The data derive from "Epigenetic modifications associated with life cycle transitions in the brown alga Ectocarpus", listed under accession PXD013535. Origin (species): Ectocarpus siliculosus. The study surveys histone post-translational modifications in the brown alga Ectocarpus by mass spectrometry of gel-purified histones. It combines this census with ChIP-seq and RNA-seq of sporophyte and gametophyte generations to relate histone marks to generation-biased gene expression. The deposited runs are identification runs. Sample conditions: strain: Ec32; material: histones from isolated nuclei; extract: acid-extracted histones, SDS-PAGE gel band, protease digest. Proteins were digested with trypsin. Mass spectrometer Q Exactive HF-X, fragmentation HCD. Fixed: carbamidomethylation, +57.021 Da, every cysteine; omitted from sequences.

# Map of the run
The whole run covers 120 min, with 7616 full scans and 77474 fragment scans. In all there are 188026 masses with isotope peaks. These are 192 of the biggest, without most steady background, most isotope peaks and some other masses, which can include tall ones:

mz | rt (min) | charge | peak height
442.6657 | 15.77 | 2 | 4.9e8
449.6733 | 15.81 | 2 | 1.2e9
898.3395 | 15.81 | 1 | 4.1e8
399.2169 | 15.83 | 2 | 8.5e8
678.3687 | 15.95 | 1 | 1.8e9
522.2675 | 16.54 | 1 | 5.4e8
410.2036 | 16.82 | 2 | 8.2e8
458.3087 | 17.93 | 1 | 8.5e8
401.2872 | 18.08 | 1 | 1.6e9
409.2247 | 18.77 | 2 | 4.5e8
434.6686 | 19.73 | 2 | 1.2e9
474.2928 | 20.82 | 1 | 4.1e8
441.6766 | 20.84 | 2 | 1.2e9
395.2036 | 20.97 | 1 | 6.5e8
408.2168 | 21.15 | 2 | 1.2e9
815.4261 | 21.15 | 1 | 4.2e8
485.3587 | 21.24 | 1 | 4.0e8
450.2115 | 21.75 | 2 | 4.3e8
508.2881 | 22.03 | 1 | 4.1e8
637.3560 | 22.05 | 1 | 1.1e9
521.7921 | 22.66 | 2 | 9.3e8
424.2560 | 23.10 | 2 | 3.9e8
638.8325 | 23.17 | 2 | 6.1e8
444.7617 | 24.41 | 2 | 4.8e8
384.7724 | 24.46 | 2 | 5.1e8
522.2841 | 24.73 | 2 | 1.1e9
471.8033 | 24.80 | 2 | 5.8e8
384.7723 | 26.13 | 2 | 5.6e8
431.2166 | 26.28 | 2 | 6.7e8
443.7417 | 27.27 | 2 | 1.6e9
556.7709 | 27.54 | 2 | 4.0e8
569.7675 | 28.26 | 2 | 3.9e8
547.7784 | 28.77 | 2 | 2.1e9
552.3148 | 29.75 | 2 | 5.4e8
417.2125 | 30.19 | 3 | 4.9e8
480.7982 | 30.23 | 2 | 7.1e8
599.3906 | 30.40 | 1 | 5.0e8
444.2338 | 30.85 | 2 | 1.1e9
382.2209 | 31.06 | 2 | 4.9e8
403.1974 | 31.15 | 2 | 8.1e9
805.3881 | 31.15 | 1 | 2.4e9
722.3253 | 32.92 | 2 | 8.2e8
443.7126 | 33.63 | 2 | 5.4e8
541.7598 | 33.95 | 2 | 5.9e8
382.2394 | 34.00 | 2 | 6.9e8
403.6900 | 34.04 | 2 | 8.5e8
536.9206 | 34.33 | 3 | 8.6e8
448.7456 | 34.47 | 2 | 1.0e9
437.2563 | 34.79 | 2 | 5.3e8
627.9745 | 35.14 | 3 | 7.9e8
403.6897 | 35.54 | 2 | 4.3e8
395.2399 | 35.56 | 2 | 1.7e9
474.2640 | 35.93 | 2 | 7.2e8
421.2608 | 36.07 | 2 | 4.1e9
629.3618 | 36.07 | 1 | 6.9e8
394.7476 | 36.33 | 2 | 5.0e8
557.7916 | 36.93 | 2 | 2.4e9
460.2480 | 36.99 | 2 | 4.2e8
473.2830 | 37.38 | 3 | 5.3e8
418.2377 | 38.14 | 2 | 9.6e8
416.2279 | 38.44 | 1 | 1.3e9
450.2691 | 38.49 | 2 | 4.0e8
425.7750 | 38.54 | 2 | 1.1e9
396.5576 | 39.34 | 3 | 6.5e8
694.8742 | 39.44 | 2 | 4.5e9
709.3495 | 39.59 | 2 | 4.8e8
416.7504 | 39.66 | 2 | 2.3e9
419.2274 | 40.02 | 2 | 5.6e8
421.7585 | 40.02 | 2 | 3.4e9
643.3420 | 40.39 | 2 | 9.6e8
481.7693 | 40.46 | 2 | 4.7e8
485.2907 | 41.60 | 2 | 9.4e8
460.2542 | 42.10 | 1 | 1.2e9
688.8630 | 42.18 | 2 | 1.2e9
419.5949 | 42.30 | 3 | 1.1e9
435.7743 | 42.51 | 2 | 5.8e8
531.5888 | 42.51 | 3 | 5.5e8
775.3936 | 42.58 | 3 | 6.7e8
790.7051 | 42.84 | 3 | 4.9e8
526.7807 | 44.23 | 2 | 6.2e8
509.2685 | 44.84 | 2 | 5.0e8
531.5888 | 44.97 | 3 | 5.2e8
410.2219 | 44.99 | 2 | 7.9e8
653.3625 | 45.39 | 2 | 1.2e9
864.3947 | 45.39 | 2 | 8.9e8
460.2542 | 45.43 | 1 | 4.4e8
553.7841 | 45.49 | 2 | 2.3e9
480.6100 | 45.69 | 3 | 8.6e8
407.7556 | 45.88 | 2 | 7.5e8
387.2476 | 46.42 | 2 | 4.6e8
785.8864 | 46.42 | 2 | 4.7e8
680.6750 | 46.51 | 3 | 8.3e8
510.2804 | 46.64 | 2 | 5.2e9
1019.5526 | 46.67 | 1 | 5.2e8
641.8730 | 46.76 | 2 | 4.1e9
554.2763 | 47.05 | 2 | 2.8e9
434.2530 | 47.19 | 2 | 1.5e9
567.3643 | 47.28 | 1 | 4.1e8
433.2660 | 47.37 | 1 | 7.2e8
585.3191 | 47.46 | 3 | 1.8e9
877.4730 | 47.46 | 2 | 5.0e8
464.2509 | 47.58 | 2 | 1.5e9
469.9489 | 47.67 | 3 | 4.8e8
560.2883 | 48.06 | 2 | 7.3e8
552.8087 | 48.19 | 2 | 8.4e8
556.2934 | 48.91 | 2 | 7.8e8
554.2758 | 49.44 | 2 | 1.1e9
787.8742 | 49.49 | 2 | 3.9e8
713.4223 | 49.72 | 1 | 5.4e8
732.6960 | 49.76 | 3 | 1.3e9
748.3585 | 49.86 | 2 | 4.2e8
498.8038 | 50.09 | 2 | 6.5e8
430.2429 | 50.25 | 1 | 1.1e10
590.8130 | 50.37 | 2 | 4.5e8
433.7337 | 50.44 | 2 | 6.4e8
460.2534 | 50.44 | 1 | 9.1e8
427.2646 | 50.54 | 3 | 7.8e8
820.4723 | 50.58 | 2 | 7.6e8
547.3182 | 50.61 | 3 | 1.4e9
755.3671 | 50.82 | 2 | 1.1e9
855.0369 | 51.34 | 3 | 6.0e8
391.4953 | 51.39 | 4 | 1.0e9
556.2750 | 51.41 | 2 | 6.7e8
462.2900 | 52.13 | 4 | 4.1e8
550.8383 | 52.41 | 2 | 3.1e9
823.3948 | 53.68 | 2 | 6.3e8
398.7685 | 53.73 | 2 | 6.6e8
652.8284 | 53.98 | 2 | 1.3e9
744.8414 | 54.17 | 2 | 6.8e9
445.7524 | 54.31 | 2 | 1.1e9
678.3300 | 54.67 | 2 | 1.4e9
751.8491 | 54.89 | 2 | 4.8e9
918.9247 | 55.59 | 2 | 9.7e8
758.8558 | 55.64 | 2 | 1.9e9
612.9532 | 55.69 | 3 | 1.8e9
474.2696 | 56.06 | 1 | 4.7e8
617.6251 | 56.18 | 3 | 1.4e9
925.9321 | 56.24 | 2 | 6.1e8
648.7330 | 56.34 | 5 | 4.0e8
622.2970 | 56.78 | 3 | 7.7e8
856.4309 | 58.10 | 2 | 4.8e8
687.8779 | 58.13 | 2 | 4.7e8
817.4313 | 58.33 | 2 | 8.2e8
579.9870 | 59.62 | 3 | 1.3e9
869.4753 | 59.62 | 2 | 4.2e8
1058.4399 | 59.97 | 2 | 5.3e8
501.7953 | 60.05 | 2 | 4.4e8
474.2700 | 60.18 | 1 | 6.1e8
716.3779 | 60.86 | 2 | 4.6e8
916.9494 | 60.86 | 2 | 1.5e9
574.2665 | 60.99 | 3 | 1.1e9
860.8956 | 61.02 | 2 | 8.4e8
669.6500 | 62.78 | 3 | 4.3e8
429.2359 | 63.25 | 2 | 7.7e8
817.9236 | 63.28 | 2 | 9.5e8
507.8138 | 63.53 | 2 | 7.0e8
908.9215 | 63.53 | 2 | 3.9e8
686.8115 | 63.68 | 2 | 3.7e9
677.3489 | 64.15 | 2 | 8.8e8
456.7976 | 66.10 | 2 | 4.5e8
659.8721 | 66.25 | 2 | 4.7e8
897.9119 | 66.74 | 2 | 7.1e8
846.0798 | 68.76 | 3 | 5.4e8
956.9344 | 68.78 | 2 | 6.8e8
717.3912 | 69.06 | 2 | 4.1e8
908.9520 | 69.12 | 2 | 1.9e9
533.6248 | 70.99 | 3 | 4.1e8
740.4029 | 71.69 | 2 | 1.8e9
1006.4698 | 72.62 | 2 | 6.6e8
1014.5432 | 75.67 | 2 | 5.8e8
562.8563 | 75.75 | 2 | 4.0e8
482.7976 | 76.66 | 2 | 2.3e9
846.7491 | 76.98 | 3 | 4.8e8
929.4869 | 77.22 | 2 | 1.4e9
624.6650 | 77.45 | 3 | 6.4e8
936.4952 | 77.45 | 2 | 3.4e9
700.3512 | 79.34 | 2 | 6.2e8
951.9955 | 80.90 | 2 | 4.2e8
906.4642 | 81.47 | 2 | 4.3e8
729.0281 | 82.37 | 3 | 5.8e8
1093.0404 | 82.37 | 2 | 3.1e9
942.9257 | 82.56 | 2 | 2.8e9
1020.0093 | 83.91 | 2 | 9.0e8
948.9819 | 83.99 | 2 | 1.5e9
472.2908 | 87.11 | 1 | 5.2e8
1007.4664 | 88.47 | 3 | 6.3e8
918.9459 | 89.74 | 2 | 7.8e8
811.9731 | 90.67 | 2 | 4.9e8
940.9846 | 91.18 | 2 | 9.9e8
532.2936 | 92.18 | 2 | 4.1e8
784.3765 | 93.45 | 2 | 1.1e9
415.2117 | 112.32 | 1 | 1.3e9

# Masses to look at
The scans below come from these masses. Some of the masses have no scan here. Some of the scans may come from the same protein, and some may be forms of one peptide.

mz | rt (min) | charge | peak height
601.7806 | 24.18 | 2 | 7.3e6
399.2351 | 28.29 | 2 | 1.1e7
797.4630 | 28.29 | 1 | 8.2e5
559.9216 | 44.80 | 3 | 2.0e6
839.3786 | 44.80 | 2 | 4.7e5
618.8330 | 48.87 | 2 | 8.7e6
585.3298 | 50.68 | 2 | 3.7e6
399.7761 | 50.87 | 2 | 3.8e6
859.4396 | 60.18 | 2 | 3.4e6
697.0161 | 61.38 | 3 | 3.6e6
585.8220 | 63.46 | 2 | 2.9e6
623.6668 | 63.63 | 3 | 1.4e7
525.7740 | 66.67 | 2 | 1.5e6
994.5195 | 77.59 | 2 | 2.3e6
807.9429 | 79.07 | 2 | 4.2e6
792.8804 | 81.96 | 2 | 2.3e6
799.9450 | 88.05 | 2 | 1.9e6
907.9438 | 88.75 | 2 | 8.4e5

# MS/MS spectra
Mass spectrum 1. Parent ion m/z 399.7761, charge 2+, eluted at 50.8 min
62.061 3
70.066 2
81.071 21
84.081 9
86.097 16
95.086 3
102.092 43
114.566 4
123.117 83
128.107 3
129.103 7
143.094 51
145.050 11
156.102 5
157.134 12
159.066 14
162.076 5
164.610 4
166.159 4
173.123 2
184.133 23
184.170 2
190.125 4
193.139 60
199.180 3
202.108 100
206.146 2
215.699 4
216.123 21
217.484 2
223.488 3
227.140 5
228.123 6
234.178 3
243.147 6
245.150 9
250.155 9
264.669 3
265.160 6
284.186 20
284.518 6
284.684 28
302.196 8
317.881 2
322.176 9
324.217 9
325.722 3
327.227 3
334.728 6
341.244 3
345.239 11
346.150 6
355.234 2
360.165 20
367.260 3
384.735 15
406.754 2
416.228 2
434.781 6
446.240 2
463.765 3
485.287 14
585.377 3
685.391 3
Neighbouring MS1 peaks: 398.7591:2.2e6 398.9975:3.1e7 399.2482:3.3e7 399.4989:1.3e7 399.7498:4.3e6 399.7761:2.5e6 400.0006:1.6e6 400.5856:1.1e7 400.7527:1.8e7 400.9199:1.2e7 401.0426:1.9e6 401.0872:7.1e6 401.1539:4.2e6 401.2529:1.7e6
Peptide matches:
#1 AIQIIIK: 60%
From: Uncharacterized protein (Esi_0430_0005, D8LN90), if the peptide is right
Labelled peaks: 84.081 is immonium K-NH3, 86.097 is immonium L/I, 129.103 is y1-H2O, 157.134 is a2

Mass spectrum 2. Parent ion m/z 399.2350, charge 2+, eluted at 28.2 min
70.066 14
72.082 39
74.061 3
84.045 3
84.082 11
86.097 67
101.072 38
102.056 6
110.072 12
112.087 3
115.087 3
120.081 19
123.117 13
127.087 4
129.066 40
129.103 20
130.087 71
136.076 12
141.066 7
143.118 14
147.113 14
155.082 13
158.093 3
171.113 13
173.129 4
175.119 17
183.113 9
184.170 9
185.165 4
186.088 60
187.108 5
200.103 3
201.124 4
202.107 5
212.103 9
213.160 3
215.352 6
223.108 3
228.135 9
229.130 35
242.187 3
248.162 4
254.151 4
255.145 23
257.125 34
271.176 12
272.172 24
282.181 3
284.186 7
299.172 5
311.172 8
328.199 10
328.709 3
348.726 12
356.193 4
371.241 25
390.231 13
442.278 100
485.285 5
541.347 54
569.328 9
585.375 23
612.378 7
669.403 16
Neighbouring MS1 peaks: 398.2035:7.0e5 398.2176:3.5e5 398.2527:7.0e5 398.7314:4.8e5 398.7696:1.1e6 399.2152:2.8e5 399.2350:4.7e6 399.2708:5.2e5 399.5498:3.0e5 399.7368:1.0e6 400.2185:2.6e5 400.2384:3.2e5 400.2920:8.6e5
Peptide matches:
#1 GAGAVAVPR: 99%
From: Uncharacterized protein (Esi_0430_0005, D8LN90)
Labelled peaks: 70.066 is immonium P, 72.082 is immonium V, 101.072 is a2, 112.087 is immonium R-NH3, 129.066 is b2, 143.118 is int AV-CO, 158.093 is a3, 171.113 is int AV, 175.119 is y1, 186.088 is b3, 200.103 is int AGA, 228.135 is int GAV, 229.130 is a4, 255.145 is y2-NH3, 257.125 is b4, 271.176 is y5++, 272.172 is y2, 299.172 is int AGAV, 328.199 is a5, 356.193 is b5, 371.241 is y3, 390.231 is precursor-H2O++, 442.278 is y4, 541.347 is y5, 612.378 is y6, 669.403 is y7

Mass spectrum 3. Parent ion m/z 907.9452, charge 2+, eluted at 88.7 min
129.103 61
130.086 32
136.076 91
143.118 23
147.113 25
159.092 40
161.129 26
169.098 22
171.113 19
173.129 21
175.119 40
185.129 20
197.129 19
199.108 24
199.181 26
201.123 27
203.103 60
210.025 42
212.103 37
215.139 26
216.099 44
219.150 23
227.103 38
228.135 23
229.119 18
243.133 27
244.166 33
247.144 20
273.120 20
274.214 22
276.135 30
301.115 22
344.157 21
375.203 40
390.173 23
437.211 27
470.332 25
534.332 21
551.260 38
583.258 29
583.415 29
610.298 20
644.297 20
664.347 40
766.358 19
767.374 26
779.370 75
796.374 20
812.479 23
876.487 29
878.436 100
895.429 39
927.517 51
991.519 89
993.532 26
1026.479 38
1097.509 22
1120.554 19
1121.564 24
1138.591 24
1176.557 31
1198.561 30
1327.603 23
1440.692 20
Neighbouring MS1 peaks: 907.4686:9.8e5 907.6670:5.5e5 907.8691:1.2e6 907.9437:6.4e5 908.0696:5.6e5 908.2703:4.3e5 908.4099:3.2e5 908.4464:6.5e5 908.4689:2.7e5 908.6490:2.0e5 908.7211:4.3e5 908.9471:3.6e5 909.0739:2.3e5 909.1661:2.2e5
Peptide matches:
#1 VFQLETAMGAAIECFK: 99%
From: Uncharacterized protein (Esi_0430_0005, D8LN90)
Labelled peaks: 129.103 is y1-H2O, 130.086 is y1-NH3, 147.113 is y1, 219.150 is a2, 247.144 is b2, 375.203 is b3, 583.258 is y4, 767.374 is y6, 895.429 is y8, 1026.479 is y9, 1097.509 is y10, 1198.561 is y11, 1327.603 is y12, 1440.692 is y13

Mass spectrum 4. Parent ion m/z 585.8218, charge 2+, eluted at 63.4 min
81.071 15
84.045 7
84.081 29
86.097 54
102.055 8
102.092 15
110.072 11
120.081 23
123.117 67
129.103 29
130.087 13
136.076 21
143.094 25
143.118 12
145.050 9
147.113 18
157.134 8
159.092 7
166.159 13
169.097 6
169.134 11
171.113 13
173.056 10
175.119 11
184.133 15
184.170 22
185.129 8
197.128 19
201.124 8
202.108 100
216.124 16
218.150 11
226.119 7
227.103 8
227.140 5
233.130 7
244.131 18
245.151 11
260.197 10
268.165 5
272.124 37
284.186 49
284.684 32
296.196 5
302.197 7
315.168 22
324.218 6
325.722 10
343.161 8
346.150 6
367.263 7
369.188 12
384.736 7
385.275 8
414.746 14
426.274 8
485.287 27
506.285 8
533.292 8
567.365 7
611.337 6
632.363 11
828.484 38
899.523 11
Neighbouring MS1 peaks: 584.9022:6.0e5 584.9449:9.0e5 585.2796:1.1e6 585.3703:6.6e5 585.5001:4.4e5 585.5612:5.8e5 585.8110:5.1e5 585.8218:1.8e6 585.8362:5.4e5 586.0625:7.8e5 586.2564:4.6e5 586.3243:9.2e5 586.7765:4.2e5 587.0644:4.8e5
Peptide matches:
#1 N[Deamidated]GVAPVVSLDAK: 98%
From: Uncharacterized protein (Esi_0430_0005, D8LN90)
Labelled peaks: 84.081 is immonium K-NH3, 86.097 is immonium L/I, 129.103 is y1-H2O, 130.087 is y1-NH3, 147.113 is y1, 173.056 is b2, 201.124 is y2-NH3, 218.150 is y2, 244.131 is a3, 268.165 is int VAP, 272.124 is b3, 296.196 is int PVV, 315.168 is y3-H2O, 343.161 is b4, 414.746 is y8++, 533.292 is y5, 611.337 is int PVVSLD, 632.363 is y6, 828.484 is y8, 899.523 is y9

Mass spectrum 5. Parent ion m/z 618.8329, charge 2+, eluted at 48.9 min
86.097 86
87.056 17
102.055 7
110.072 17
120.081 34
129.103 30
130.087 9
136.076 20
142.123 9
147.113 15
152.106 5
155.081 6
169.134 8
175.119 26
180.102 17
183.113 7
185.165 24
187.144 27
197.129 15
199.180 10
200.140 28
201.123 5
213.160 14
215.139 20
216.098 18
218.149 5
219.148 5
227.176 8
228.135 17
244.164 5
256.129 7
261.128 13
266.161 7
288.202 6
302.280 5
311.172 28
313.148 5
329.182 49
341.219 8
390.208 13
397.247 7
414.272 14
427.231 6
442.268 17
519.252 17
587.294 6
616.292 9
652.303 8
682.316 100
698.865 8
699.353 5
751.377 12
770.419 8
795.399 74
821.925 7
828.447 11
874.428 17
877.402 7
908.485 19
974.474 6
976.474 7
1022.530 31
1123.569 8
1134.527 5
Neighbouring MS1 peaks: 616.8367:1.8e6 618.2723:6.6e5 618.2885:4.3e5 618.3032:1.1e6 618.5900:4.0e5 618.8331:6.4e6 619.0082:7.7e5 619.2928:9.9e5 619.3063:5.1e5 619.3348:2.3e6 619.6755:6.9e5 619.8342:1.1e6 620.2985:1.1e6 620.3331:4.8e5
Peptide matches:
#1 LTNLIYENTR: 99%
From: Uncharacterized protein (Esi_0430_0005, D8LN90)
Labelled peaks: 86.097 is immonium L/I, 87.056 is immonium N, 102.055 is immonium E, 136.076 is immonium Y, 175.119 is y1, 187.144 is a2, 197.129 is b2-H2O, 199.180 is int LI-CO, 200.140 is int NL-CO, 215.139 is b2, 216.098 is int TN, 227.176 is int LI, 228.135 is int NL, 311.172 is b3-H2O, 329.182 is b3, 341.219 is int NLI, 390.208 is y3, 414.272 is a4, 442.268 is b4, 519.252 is y4, 682.316 is y5, 795.399 is y6, 908.485 is y7, 1022.530 is y8, 1123.569 is y9

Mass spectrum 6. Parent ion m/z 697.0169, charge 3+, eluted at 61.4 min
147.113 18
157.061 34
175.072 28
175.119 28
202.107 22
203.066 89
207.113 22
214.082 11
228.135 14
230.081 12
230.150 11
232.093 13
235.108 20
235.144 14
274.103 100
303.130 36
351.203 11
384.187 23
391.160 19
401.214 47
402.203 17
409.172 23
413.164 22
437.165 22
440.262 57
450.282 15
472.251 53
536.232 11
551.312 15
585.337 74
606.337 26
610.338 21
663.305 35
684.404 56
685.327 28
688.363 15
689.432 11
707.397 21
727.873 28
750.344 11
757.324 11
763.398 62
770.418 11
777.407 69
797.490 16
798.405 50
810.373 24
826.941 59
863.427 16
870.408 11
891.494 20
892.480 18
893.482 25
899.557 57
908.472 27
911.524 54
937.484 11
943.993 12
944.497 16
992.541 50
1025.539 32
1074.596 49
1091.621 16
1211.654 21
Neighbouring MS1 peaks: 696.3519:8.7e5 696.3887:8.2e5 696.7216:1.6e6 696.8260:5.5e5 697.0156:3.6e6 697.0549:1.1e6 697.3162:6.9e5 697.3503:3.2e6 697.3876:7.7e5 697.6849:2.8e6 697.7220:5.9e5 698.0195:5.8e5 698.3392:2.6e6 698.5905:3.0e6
Peptide matches:
#1 SDAYVVNEHYNIVLAPER: 99%
From: Uncharacterized protein (Esi_0430_0005, D8LN90)
Labelled peaks: 175.072 is a2, 175.119 is y1, 203.066 is b2, 207.113 is int AY-CO, 228.135 is int NI, 235.108 is int AY, 274.103 is b3, 384.187 is y3-NH3, 401.214 is y3, 409.172 is a4, 437.165 is b4, 472.251 is y4, 536.232 is b5, 585.337 is y5, 684.404 is y6, 727.873 is y12++, 777.407 is y13++, 797.490 is y7, 826.941 is y14++, 908.472 is y15++, 911.524 is y8, 943.993 is y16++, 944.497 is y16++ M+1, 1074.596 is y9, 1211.654 is y10
Probable second peptide in the scan: REEGGVGLLNYPLVSDIKK/3 at m/z 696.39, with 147.113 is y1, 685.327 is b7, 798.405 is b8, 899.557 is y8, 1025.539 is b10

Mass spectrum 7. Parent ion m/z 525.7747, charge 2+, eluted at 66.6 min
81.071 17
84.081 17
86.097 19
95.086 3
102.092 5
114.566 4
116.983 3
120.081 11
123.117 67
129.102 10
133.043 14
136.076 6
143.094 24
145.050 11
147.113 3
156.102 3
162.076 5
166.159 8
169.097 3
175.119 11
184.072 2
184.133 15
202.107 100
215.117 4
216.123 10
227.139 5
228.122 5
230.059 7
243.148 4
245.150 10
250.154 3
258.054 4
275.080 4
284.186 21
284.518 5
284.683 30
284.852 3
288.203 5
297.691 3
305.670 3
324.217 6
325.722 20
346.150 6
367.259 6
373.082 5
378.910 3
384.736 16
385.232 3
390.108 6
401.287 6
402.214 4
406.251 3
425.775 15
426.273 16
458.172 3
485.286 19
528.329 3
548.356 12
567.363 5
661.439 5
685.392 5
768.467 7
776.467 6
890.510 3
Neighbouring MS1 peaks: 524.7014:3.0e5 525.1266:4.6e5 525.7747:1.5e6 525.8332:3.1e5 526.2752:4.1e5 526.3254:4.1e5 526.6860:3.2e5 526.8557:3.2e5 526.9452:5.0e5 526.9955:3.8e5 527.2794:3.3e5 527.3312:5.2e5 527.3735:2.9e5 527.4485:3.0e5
Peptide matches:
#1 CNDLFLLR: 99%
From: Uncharacterized protein (Esi_0430_0005, D8LN90)
Labelled peaks: 86.097 is immonium L/I, 120.081 is immonium F, 133.043 is a1, 175.119 is y1, 258.054 is b2-NH3, 275.080 is b2, 288.203 is y2, 373.082 is b3-NH3, 390.108 is b3, 401.287 is y3, 548.356 is y4, 661.439 is y5, 776.467 is y6, 890.510 is y7

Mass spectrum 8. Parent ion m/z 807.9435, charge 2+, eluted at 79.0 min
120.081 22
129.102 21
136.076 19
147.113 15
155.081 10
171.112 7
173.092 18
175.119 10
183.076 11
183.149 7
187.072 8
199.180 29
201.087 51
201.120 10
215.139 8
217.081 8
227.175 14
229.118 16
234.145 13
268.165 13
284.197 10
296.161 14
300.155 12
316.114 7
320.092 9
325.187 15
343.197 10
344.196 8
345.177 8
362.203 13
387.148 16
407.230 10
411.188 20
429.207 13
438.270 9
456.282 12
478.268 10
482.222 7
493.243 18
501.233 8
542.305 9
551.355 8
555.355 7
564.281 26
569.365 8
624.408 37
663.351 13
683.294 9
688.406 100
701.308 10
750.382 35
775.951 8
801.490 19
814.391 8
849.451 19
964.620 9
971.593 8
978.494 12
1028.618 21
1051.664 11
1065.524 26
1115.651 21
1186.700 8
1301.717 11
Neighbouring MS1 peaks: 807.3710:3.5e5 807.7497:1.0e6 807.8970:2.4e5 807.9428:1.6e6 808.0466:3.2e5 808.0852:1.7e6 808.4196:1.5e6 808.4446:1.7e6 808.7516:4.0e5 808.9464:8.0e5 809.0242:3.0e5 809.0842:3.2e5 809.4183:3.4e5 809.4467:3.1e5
Peptide matches:
#1 EAIDASGGLIPLAM[Oxidation]IK: 99%
From: Uncharacterized protein (Esi_0430_0005, D8LN90)
Labelled peaks: 129.102 is y1-H2O, 147.113 is y1, 173.092 is a2, 183.076 is b2-H2O, 201.087 is b2, 296.161 is b3-H2O, 300.155 is int AID, 407.230 is y3, 411.188 is b4-H2O, 478.268 is y4, 482.222 is b5-H2O, 624.408 is y6-CH4SO, 683.294 is b8-H2O, 688.406 is y6, 701.308 is b8, 801.490 is y7, 814.391 is b9, 964.620 is y10-CH4SO, 971.593 is y9, 1028.618 is y10, 1115.651 is y11, 1186.700 is y12, 1301.717 is y13
Probable second peptide in the scan: IIGATIVGAGAGDM[Oxidation]ISEVSVAMQSK/3 at m/z 807.75, with 227.175 is b2, 234.145 is y2, 284.197 is b3, 362.203 is y3, 456.282 is b5, 493.243 is y4, 564.281 is y5, 569.365 is b6, 663.351 is y6, 750.382 is y7, 849.451 is y8, 978.494 is y9, 1065.524 is y10

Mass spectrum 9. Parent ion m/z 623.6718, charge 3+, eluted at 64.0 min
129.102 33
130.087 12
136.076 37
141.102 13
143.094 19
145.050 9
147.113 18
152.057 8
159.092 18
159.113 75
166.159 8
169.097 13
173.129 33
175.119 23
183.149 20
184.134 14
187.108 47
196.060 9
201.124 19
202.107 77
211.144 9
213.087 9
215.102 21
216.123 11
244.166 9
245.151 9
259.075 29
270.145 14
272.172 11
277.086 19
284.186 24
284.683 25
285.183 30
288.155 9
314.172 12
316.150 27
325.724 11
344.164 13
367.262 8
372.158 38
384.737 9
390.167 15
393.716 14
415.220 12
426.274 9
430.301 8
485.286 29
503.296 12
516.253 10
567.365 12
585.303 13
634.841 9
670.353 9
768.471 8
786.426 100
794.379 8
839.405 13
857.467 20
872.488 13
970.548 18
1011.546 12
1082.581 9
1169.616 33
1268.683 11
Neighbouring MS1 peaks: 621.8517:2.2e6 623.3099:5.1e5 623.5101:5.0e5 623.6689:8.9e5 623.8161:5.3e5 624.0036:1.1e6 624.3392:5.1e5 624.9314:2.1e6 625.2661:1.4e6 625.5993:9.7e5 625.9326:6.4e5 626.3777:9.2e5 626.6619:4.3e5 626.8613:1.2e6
Peptide matches:
#1 SVTVDVVSATDEHVGLLK: 90%
From: Uncharacterized protein (Esi_0430_0005, D8LN90)
Labelled peaks: 129.102 is y1-H2O, 130.087 is y1-NH3, 147.113 is y1, 159.113 is a2, 169.097 is b2-H2O, 187.108 is b2, 270.145 is b3-H2O, 288.155 is b3, 314.172 is int VDV, 316.150 is int TVD, 415.220 is int VTVD, 430.301 is y4, 634.841 is y12++, 1011.546 is y9, 1082.581 is y10, 1169.616 is y11, 1268.683 is y12
Probable second peptide in the scan: EM[Oxidation]LAPWGLASR/2 at m/z 623.82, with 175.119 is y1, 277.086 is b2, 390.167 is b3, 503.296 is y5, 786.426 is y7, 857.467 is y8, 970.548 is y9

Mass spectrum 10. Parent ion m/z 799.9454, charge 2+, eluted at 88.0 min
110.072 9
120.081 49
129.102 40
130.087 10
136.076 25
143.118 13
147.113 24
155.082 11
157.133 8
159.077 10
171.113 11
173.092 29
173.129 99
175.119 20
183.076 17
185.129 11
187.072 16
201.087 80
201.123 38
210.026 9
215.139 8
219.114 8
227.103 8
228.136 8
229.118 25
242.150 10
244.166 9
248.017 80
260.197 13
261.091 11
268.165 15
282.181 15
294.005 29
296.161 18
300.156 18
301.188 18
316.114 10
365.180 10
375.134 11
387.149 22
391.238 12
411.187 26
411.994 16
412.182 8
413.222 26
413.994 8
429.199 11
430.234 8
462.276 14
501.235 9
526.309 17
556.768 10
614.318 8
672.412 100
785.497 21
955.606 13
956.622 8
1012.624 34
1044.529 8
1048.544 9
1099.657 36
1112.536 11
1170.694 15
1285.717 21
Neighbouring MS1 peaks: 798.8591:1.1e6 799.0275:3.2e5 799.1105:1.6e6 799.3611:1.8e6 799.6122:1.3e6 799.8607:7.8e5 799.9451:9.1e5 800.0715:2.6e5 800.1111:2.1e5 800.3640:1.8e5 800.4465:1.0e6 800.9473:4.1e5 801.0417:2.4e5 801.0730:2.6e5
Relative to scan 8, this peptide measures about 16.00 Da lighter. The peaks in common include scan 8's b2 and y1. Shifted by that mass: scan 8's y3 to 391.238, y4 to 462.276, y6 to 672.412, y7 to 785.497, y9 to 955.606.
Peptide matches:
#1 EAIDASGGLIPLAMIK: 99%
From: Uncharacterized protein (Esi_0430_0005, D8LN90)
Labelled peaks: 129.102 is y1-H2O, 130.087 is y1-NH3, 147.113 is y1, 173.092 is a2, 183.076 is b2-H2O, 201.087 is b2, 228.136 is int GGL, 260.197 is y2, 282.181 is int PLA, 296.161 is b3-H2O, 300.156 is int AID, 391.238 is y3, 411.187 is b4-H2O, 413.222 is int PLAM, 429.199 is b4, 462.276 is y4, 526.309 is int PLAMI, 672.412 is y6, 785.497 is y7, 955.606 is y9, 1012.624 is y10, 1099.657 is y11, 1170.694 is y12, 1285.717 is y13

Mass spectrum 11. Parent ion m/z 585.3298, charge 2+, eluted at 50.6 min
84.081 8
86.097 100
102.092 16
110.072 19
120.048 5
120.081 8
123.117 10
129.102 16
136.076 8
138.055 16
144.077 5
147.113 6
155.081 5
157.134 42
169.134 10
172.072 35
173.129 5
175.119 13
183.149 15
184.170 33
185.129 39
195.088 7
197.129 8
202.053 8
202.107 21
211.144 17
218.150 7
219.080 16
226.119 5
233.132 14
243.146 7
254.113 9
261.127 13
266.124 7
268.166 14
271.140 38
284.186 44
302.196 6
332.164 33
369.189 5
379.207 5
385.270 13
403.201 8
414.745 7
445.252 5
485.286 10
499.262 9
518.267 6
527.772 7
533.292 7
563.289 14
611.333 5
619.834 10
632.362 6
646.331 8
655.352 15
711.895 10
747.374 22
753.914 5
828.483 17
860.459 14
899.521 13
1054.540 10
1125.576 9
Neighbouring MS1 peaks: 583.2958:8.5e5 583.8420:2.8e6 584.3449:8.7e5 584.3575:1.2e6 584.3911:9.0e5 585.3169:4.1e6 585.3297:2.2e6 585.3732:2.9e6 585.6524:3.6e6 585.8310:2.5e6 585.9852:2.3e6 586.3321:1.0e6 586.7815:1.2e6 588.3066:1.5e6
Against scan 4, the neutral mass is about 0.98 Da lighter. Recurring here: that scan's y1, y2, y5, y6, y8, y8++ and y9. Shifted by that mass: that scan's b2 to 172.072, b3 to 271.140.
Peptide matches:
#1 NGVAPVVSLDAK: 99%
From: Uncharacterized protein (Esi_0430_0005, D8LN90)
Labelled peaks: 84.081 is immonium K-NH3, 86.097 is immonium L/I, 129.102 is y1-H2O, 144.077 is a2, 147.113 is y1, 172.072 is b2, 218.150 is y2, 243.146 is a3, 254.113 is b3-NH3, 268.166 is int VAP, 271.140 is b3, 414.745 is y8++, 533.292 is y5, 632.362 is y6, 828.483 is y8, 899.521 is y9
Probable second peptide in the scan: IAM[Oxidation]LAIAGHLTQQNTR/3 at m/z 585.32, with 175.119 is y1, 185.129 is b2, 332.164 is b3, 445.252 is b4, 518.267 is y4, 646.331 is y5, 747.374 is y6, 860.459 is y7, 1054.540 is y9, 1125.576 is y10

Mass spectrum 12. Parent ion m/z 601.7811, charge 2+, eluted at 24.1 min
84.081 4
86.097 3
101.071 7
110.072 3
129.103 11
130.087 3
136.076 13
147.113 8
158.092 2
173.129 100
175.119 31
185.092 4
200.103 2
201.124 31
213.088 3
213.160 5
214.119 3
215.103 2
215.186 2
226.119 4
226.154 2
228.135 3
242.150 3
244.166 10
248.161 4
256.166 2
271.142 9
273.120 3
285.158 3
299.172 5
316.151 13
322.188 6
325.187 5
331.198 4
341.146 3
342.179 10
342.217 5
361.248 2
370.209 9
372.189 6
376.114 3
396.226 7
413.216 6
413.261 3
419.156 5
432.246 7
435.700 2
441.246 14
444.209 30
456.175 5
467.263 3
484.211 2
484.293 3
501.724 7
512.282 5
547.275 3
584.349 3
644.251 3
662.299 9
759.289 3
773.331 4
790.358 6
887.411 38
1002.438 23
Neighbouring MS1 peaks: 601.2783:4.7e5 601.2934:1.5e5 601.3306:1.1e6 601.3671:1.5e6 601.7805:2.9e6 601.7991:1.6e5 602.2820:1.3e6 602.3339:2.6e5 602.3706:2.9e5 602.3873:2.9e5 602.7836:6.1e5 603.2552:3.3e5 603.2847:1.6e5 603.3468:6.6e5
Peptide matches:
#1 TVDPQDDTSPK: 99%
From: Uncharacterized protein (Esi_0430_0005, D8LN90)
Labelled peaks: 84.081 is immonium K-NH3, 101.071 is immonium Q, 129.103 is y1-H2O, 130.087 is y1-NH3, 147.113 is y1, 173.129 is a2, 185.092 is int SP, 201.124 is b2, 213.088 is int DP, 215.103 is int VD, 226.119 is int PQ, 226.154 is y2-H2O, 244.166 is y2, 316.151 is b3, 331.198 is y3, 341.146 is int DPQ, 432.246 is y4, 435.700 is y8-NH3++, 444.209 is y8++, 456.175 is int DPQD, 501.724 is y9++, 547.275 is y5, 644.251 is int PQDDTS, 662.299 is y6, 773.331 is y7-NH3, 790.358 is y7, 887.411 is y8, 1002.438 is y9

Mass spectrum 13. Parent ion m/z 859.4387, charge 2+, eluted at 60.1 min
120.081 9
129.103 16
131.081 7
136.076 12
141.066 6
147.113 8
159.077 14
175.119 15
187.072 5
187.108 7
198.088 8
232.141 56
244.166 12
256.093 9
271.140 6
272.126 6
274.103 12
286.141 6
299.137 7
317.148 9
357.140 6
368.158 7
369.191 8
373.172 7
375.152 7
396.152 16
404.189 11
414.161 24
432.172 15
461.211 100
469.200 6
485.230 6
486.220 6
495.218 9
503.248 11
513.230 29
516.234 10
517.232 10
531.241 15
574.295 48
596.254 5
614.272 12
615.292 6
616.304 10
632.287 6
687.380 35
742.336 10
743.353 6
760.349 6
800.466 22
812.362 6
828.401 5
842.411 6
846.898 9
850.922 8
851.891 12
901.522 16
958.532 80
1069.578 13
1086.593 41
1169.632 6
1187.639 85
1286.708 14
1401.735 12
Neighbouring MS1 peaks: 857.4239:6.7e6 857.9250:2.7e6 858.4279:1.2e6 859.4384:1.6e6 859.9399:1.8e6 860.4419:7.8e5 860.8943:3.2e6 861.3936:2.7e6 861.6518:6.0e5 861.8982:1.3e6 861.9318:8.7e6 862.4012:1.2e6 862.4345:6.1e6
Peptide matches:
#1 GTGTDVTQGTLLIGGDGR: 99%
From: Uncharacterized protein (Esi_0430_0005, D8LN90)
Labelled peaks: 131.081 is a2, 141.066 is b2-H2O, 159.077 is b2, 175.119 is y1, 198.088 is b3-H2O, 232.141 is y2, 256.093 is int GTD-H2O, 274.103 is int GTD, 299.137 is b4-H2O, 317.148 is b4, 373.172 is int GTDV, 375.152 is int TGTD, 404.189 is y4, 414.161 is b5-H2O, 432.172 is b5, 461.211 is y5, 503.248 is a6, 513.230 is b6-H2O, 531.241 is b6, 574.295 is y6, 632.287 is b7, 687.380 is y7, 742.336 is b8-H2O, 760.349 is b8, 800.466 is y8, 850.922 is precursor-NH3++, 958.532 is y10, 1086.593 is y11, 1169.632 is y12-H2O, 1187.639 is y12, 1286.708 is y13, 1401.735 is y14

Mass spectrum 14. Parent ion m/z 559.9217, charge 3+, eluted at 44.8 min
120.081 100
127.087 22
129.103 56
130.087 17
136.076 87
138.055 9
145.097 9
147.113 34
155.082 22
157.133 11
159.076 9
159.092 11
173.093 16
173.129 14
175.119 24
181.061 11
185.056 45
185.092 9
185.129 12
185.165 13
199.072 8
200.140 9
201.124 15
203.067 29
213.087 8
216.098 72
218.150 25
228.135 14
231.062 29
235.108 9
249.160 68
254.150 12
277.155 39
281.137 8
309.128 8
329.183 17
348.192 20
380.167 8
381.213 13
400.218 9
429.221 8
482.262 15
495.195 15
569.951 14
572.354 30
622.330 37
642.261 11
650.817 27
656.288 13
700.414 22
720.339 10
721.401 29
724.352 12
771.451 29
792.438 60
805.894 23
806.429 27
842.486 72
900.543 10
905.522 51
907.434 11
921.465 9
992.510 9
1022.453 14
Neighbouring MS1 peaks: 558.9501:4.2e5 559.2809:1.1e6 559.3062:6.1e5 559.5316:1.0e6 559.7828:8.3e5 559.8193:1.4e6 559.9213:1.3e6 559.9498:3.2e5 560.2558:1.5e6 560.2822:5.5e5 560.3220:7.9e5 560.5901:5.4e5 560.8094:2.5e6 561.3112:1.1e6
Peptide matches:
#1 DDFGGGHADPNLTYAK: 99%
From: Uncharacterized protein (Esi_0430_0005, D8LN90)
Labelled peaks: 120.081 is immonium F, 129.103 is y1-H2O, 130.087 is y1-NH3, 136.076 is immonium Y, 147.113 is y1, 200.140 is y2-H2O, 201.124 is y2-NH3, 203.067 is a2, 218.150 is y2, 231.062 is b2, 381.213 is y3, 482.262 is y4, 650.817 is y13++, 724.352 is y14++, 921.465 is y8, 992.510 is y9
Probable second peptide in the scan: SQLAVYNVAR/2 at m/z 560.81, with 175.119 is y1, 216.098 is b2, 329.183 is b3, 400.218 is b4, 622.330 is y5, 721.401 is y6, 792.438 is y7, 905.522 is y8

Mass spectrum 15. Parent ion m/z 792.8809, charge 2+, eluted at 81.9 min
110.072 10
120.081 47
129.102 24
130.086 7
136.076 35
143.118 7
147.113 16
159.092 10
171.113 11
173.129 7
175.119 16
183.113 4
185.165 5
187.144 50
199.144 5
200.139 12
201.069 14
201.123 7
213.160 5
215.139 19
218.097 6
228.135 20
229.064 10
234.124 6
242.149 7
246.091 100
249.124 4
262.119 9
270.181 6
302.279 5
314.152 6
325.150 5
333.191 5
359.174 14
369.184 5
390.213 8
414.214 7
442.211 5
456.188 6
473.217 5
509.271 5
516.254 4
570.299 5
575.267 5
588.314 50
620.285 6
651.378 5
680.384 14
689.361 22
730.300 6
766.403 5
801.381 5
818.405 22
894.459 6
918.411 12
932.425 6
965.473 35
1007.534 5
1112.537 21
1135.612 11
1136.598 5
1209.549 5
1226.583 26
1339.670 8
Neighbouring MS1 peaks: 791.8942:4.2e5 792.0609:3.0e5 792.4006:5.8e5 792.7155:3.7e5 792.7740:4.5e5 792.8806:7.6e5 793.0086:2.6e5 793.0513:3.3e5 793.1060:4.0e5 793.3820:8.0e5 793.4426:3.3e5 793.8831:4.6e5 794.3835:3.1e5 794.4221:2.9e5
Peptide matches:
#1 MNINFFETPTGWK: 99%
From: Uncharacterized protein (Esi_0430_0005, D8LN90)
Labelled peaks: 120.081 is immonium F, 129.102 is y1-H2O, 130.086 is y1-NH3, 147.113 is y1, 159.092 is immonium W, 200.139 is int NI-CO, 218.097 is a2, 228.135 is int NI, 229.064 is b2-NH3, 234.124 is int NF-CO, 246.091 is b2, 262.119 is int NF, 333.191 is y2, 359.174 is b3, 390.213 is y3, 442.211 is int PTGW, 456.188 is b4-NH3, 473.217 is b4, 570.299 is y5-H2O, 588.314 is y5, 620.285 is b5, 689.361 is y6, 801.381 is y7-NH3, 818.405 is y7, 965.473 is y8, 1112.537 is y9, 1209.549 is y10-NH3, 1226.583 is y10, 1339.670 is y11

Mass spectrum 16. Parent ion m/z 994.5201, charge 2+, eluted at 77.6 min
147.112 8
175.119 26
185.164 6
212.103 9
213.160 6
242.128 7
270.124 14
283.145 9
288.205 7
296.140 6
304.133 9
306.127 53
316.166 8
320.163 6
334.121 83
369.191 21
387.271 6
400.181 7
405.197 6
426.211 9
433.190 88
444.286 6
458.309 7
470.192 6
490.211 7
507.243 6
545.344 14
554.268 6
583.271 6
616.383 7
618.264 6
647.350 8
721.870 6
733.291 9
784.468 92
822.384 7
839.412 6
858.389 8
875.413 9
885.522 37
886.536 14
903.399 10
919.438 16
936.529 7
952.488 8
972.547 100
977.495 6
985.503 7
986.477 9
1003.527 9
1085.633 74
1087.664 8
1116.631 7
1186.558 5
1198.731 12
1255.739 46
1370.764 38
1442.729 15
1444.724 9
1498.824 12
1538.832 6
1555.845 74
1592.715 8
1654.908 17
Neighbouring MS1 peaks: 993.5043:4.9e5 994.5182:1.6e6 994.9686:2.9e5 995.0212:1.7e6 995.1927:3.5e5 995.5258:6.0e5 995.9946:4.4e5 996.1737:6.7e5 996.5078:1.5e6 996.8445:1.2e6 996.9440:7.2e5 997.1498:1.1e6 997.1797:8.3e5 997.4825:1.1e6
Peptide matches:
#1 M[Oxidation]WVGQDGLLSTPAASAVIR: 99%
From: Uncharacterized protein (Esi_0430_0005, D8LN90)
Labelled peaks: 175.119 is y1, 185.164 is int VI-CO, 213.160 is int VI, 270.124 is b2-CH4SO, 288.205 is y2, 306.127 is a2, 334.121 is b2, 369.191 is b3-CH4SO, 387.271 is y3, 400.181 is int VGQD, 405.197 is a3, 426.211 is b4-CH4SO, 433.190 is b3, 458.309 is y4, 490.211 is b4, 545.344 is y5, 616.383 is y6, 618.264 is b5, 733.291 is b6, 784.468 is y8, 875.413 is a8, 885.522 is y9, 903.399 is b8, 952.488 is b9-CH4SO, 972.547 is y10, 985.503 is precursor-H2O++, 1085.633 is y11, 1186.558 is b11-H2O, 1198.731 is y12, 1255.739 is y13, 1370.764 is y14, 1498.824 is y15, 1538.832 is y16-NH3, 1555.845 is y16, 1654.908 is y17

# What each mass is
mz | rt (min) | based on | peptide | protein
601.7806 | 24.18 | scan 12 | TVDPQDDTSPK | Uncharacterized protein (D8LN90)
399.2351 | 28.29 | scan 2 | GAGAVAVPR | Uncharacterized protein (D8LN90)
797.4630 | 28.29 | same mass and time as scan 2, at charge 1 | GAGAVAVPR | Uncharacterized protein (D8LN90)
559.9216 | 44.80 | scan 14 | DDFGGGHADPNLTYAK | Uncharacterized protein (D8LN90)
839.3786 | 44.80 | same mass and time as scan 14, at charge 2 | DDFGGGHADPNLTYAK | Uncharacterized protein (D8LN90)
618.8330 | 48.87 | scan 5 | LTNLIYENTR | Uncharacterized protein (D8LN90)
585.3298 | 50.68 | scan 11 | NGVAPVVSLDAK | Uncharacterized protein (D8LN90)
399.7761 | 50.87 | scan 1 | AIQIIIK (uncertain) | Uncharacterized protein (D8LN90), if the peptide is right
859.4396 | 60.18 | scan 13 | GTGTDVTQGTLLIGGDGR | Uncharacterized protein (D8LN90)
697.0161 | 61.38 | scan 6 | SDAYVVNEHYNIVLAPER | Uncharacterized protein (D8LN90)
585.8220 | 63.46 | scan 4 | N[Deamidated]GVAPVVSLDAK | Uncharacterized protein (D8LN90)
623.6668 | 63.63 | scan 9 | SVTVDVVSATDEHVGLLK | Uncharacterized protein (D8LN90)
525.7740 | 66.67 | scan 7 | CNDLFLLR | Uncharacterized protein (D8LN90)
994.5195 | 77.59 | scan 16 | M[Oxidation]WVGQDGLLSTPAASAVIR | Uncharacterized protein (D8LN90)
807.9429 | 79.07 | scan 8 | EAIDASGGLIPLAM[Oxidation]IK | Uncharacterized protein (D8LN90)
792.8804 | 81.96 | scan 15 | MNINFFETPTGWK | Uncharacterized protein (D8LN90)
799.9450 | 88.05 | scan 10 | EAIDASGGLIPLAMIK | Uncharacterized protein (D8LN90)
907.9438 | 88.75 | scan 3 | VFQLETAMGAAIECFK | Uncharacterized protein (D8LN90)

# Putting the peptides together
- Scans 2, 3, 4, 5, 6, 7, 8, 9, 10, 11, 12, 13, 14, 15 and 16: 13 peptides of Uncharacterized protein (Esi_0430_0005, D8LN90). These scans cover residues 308-323, 327-362, 371-408, 530-547, 569-587, 631-640, 672-689, 743-758 and 849-861 of its 1071 residues. Scan 1 may belong here too.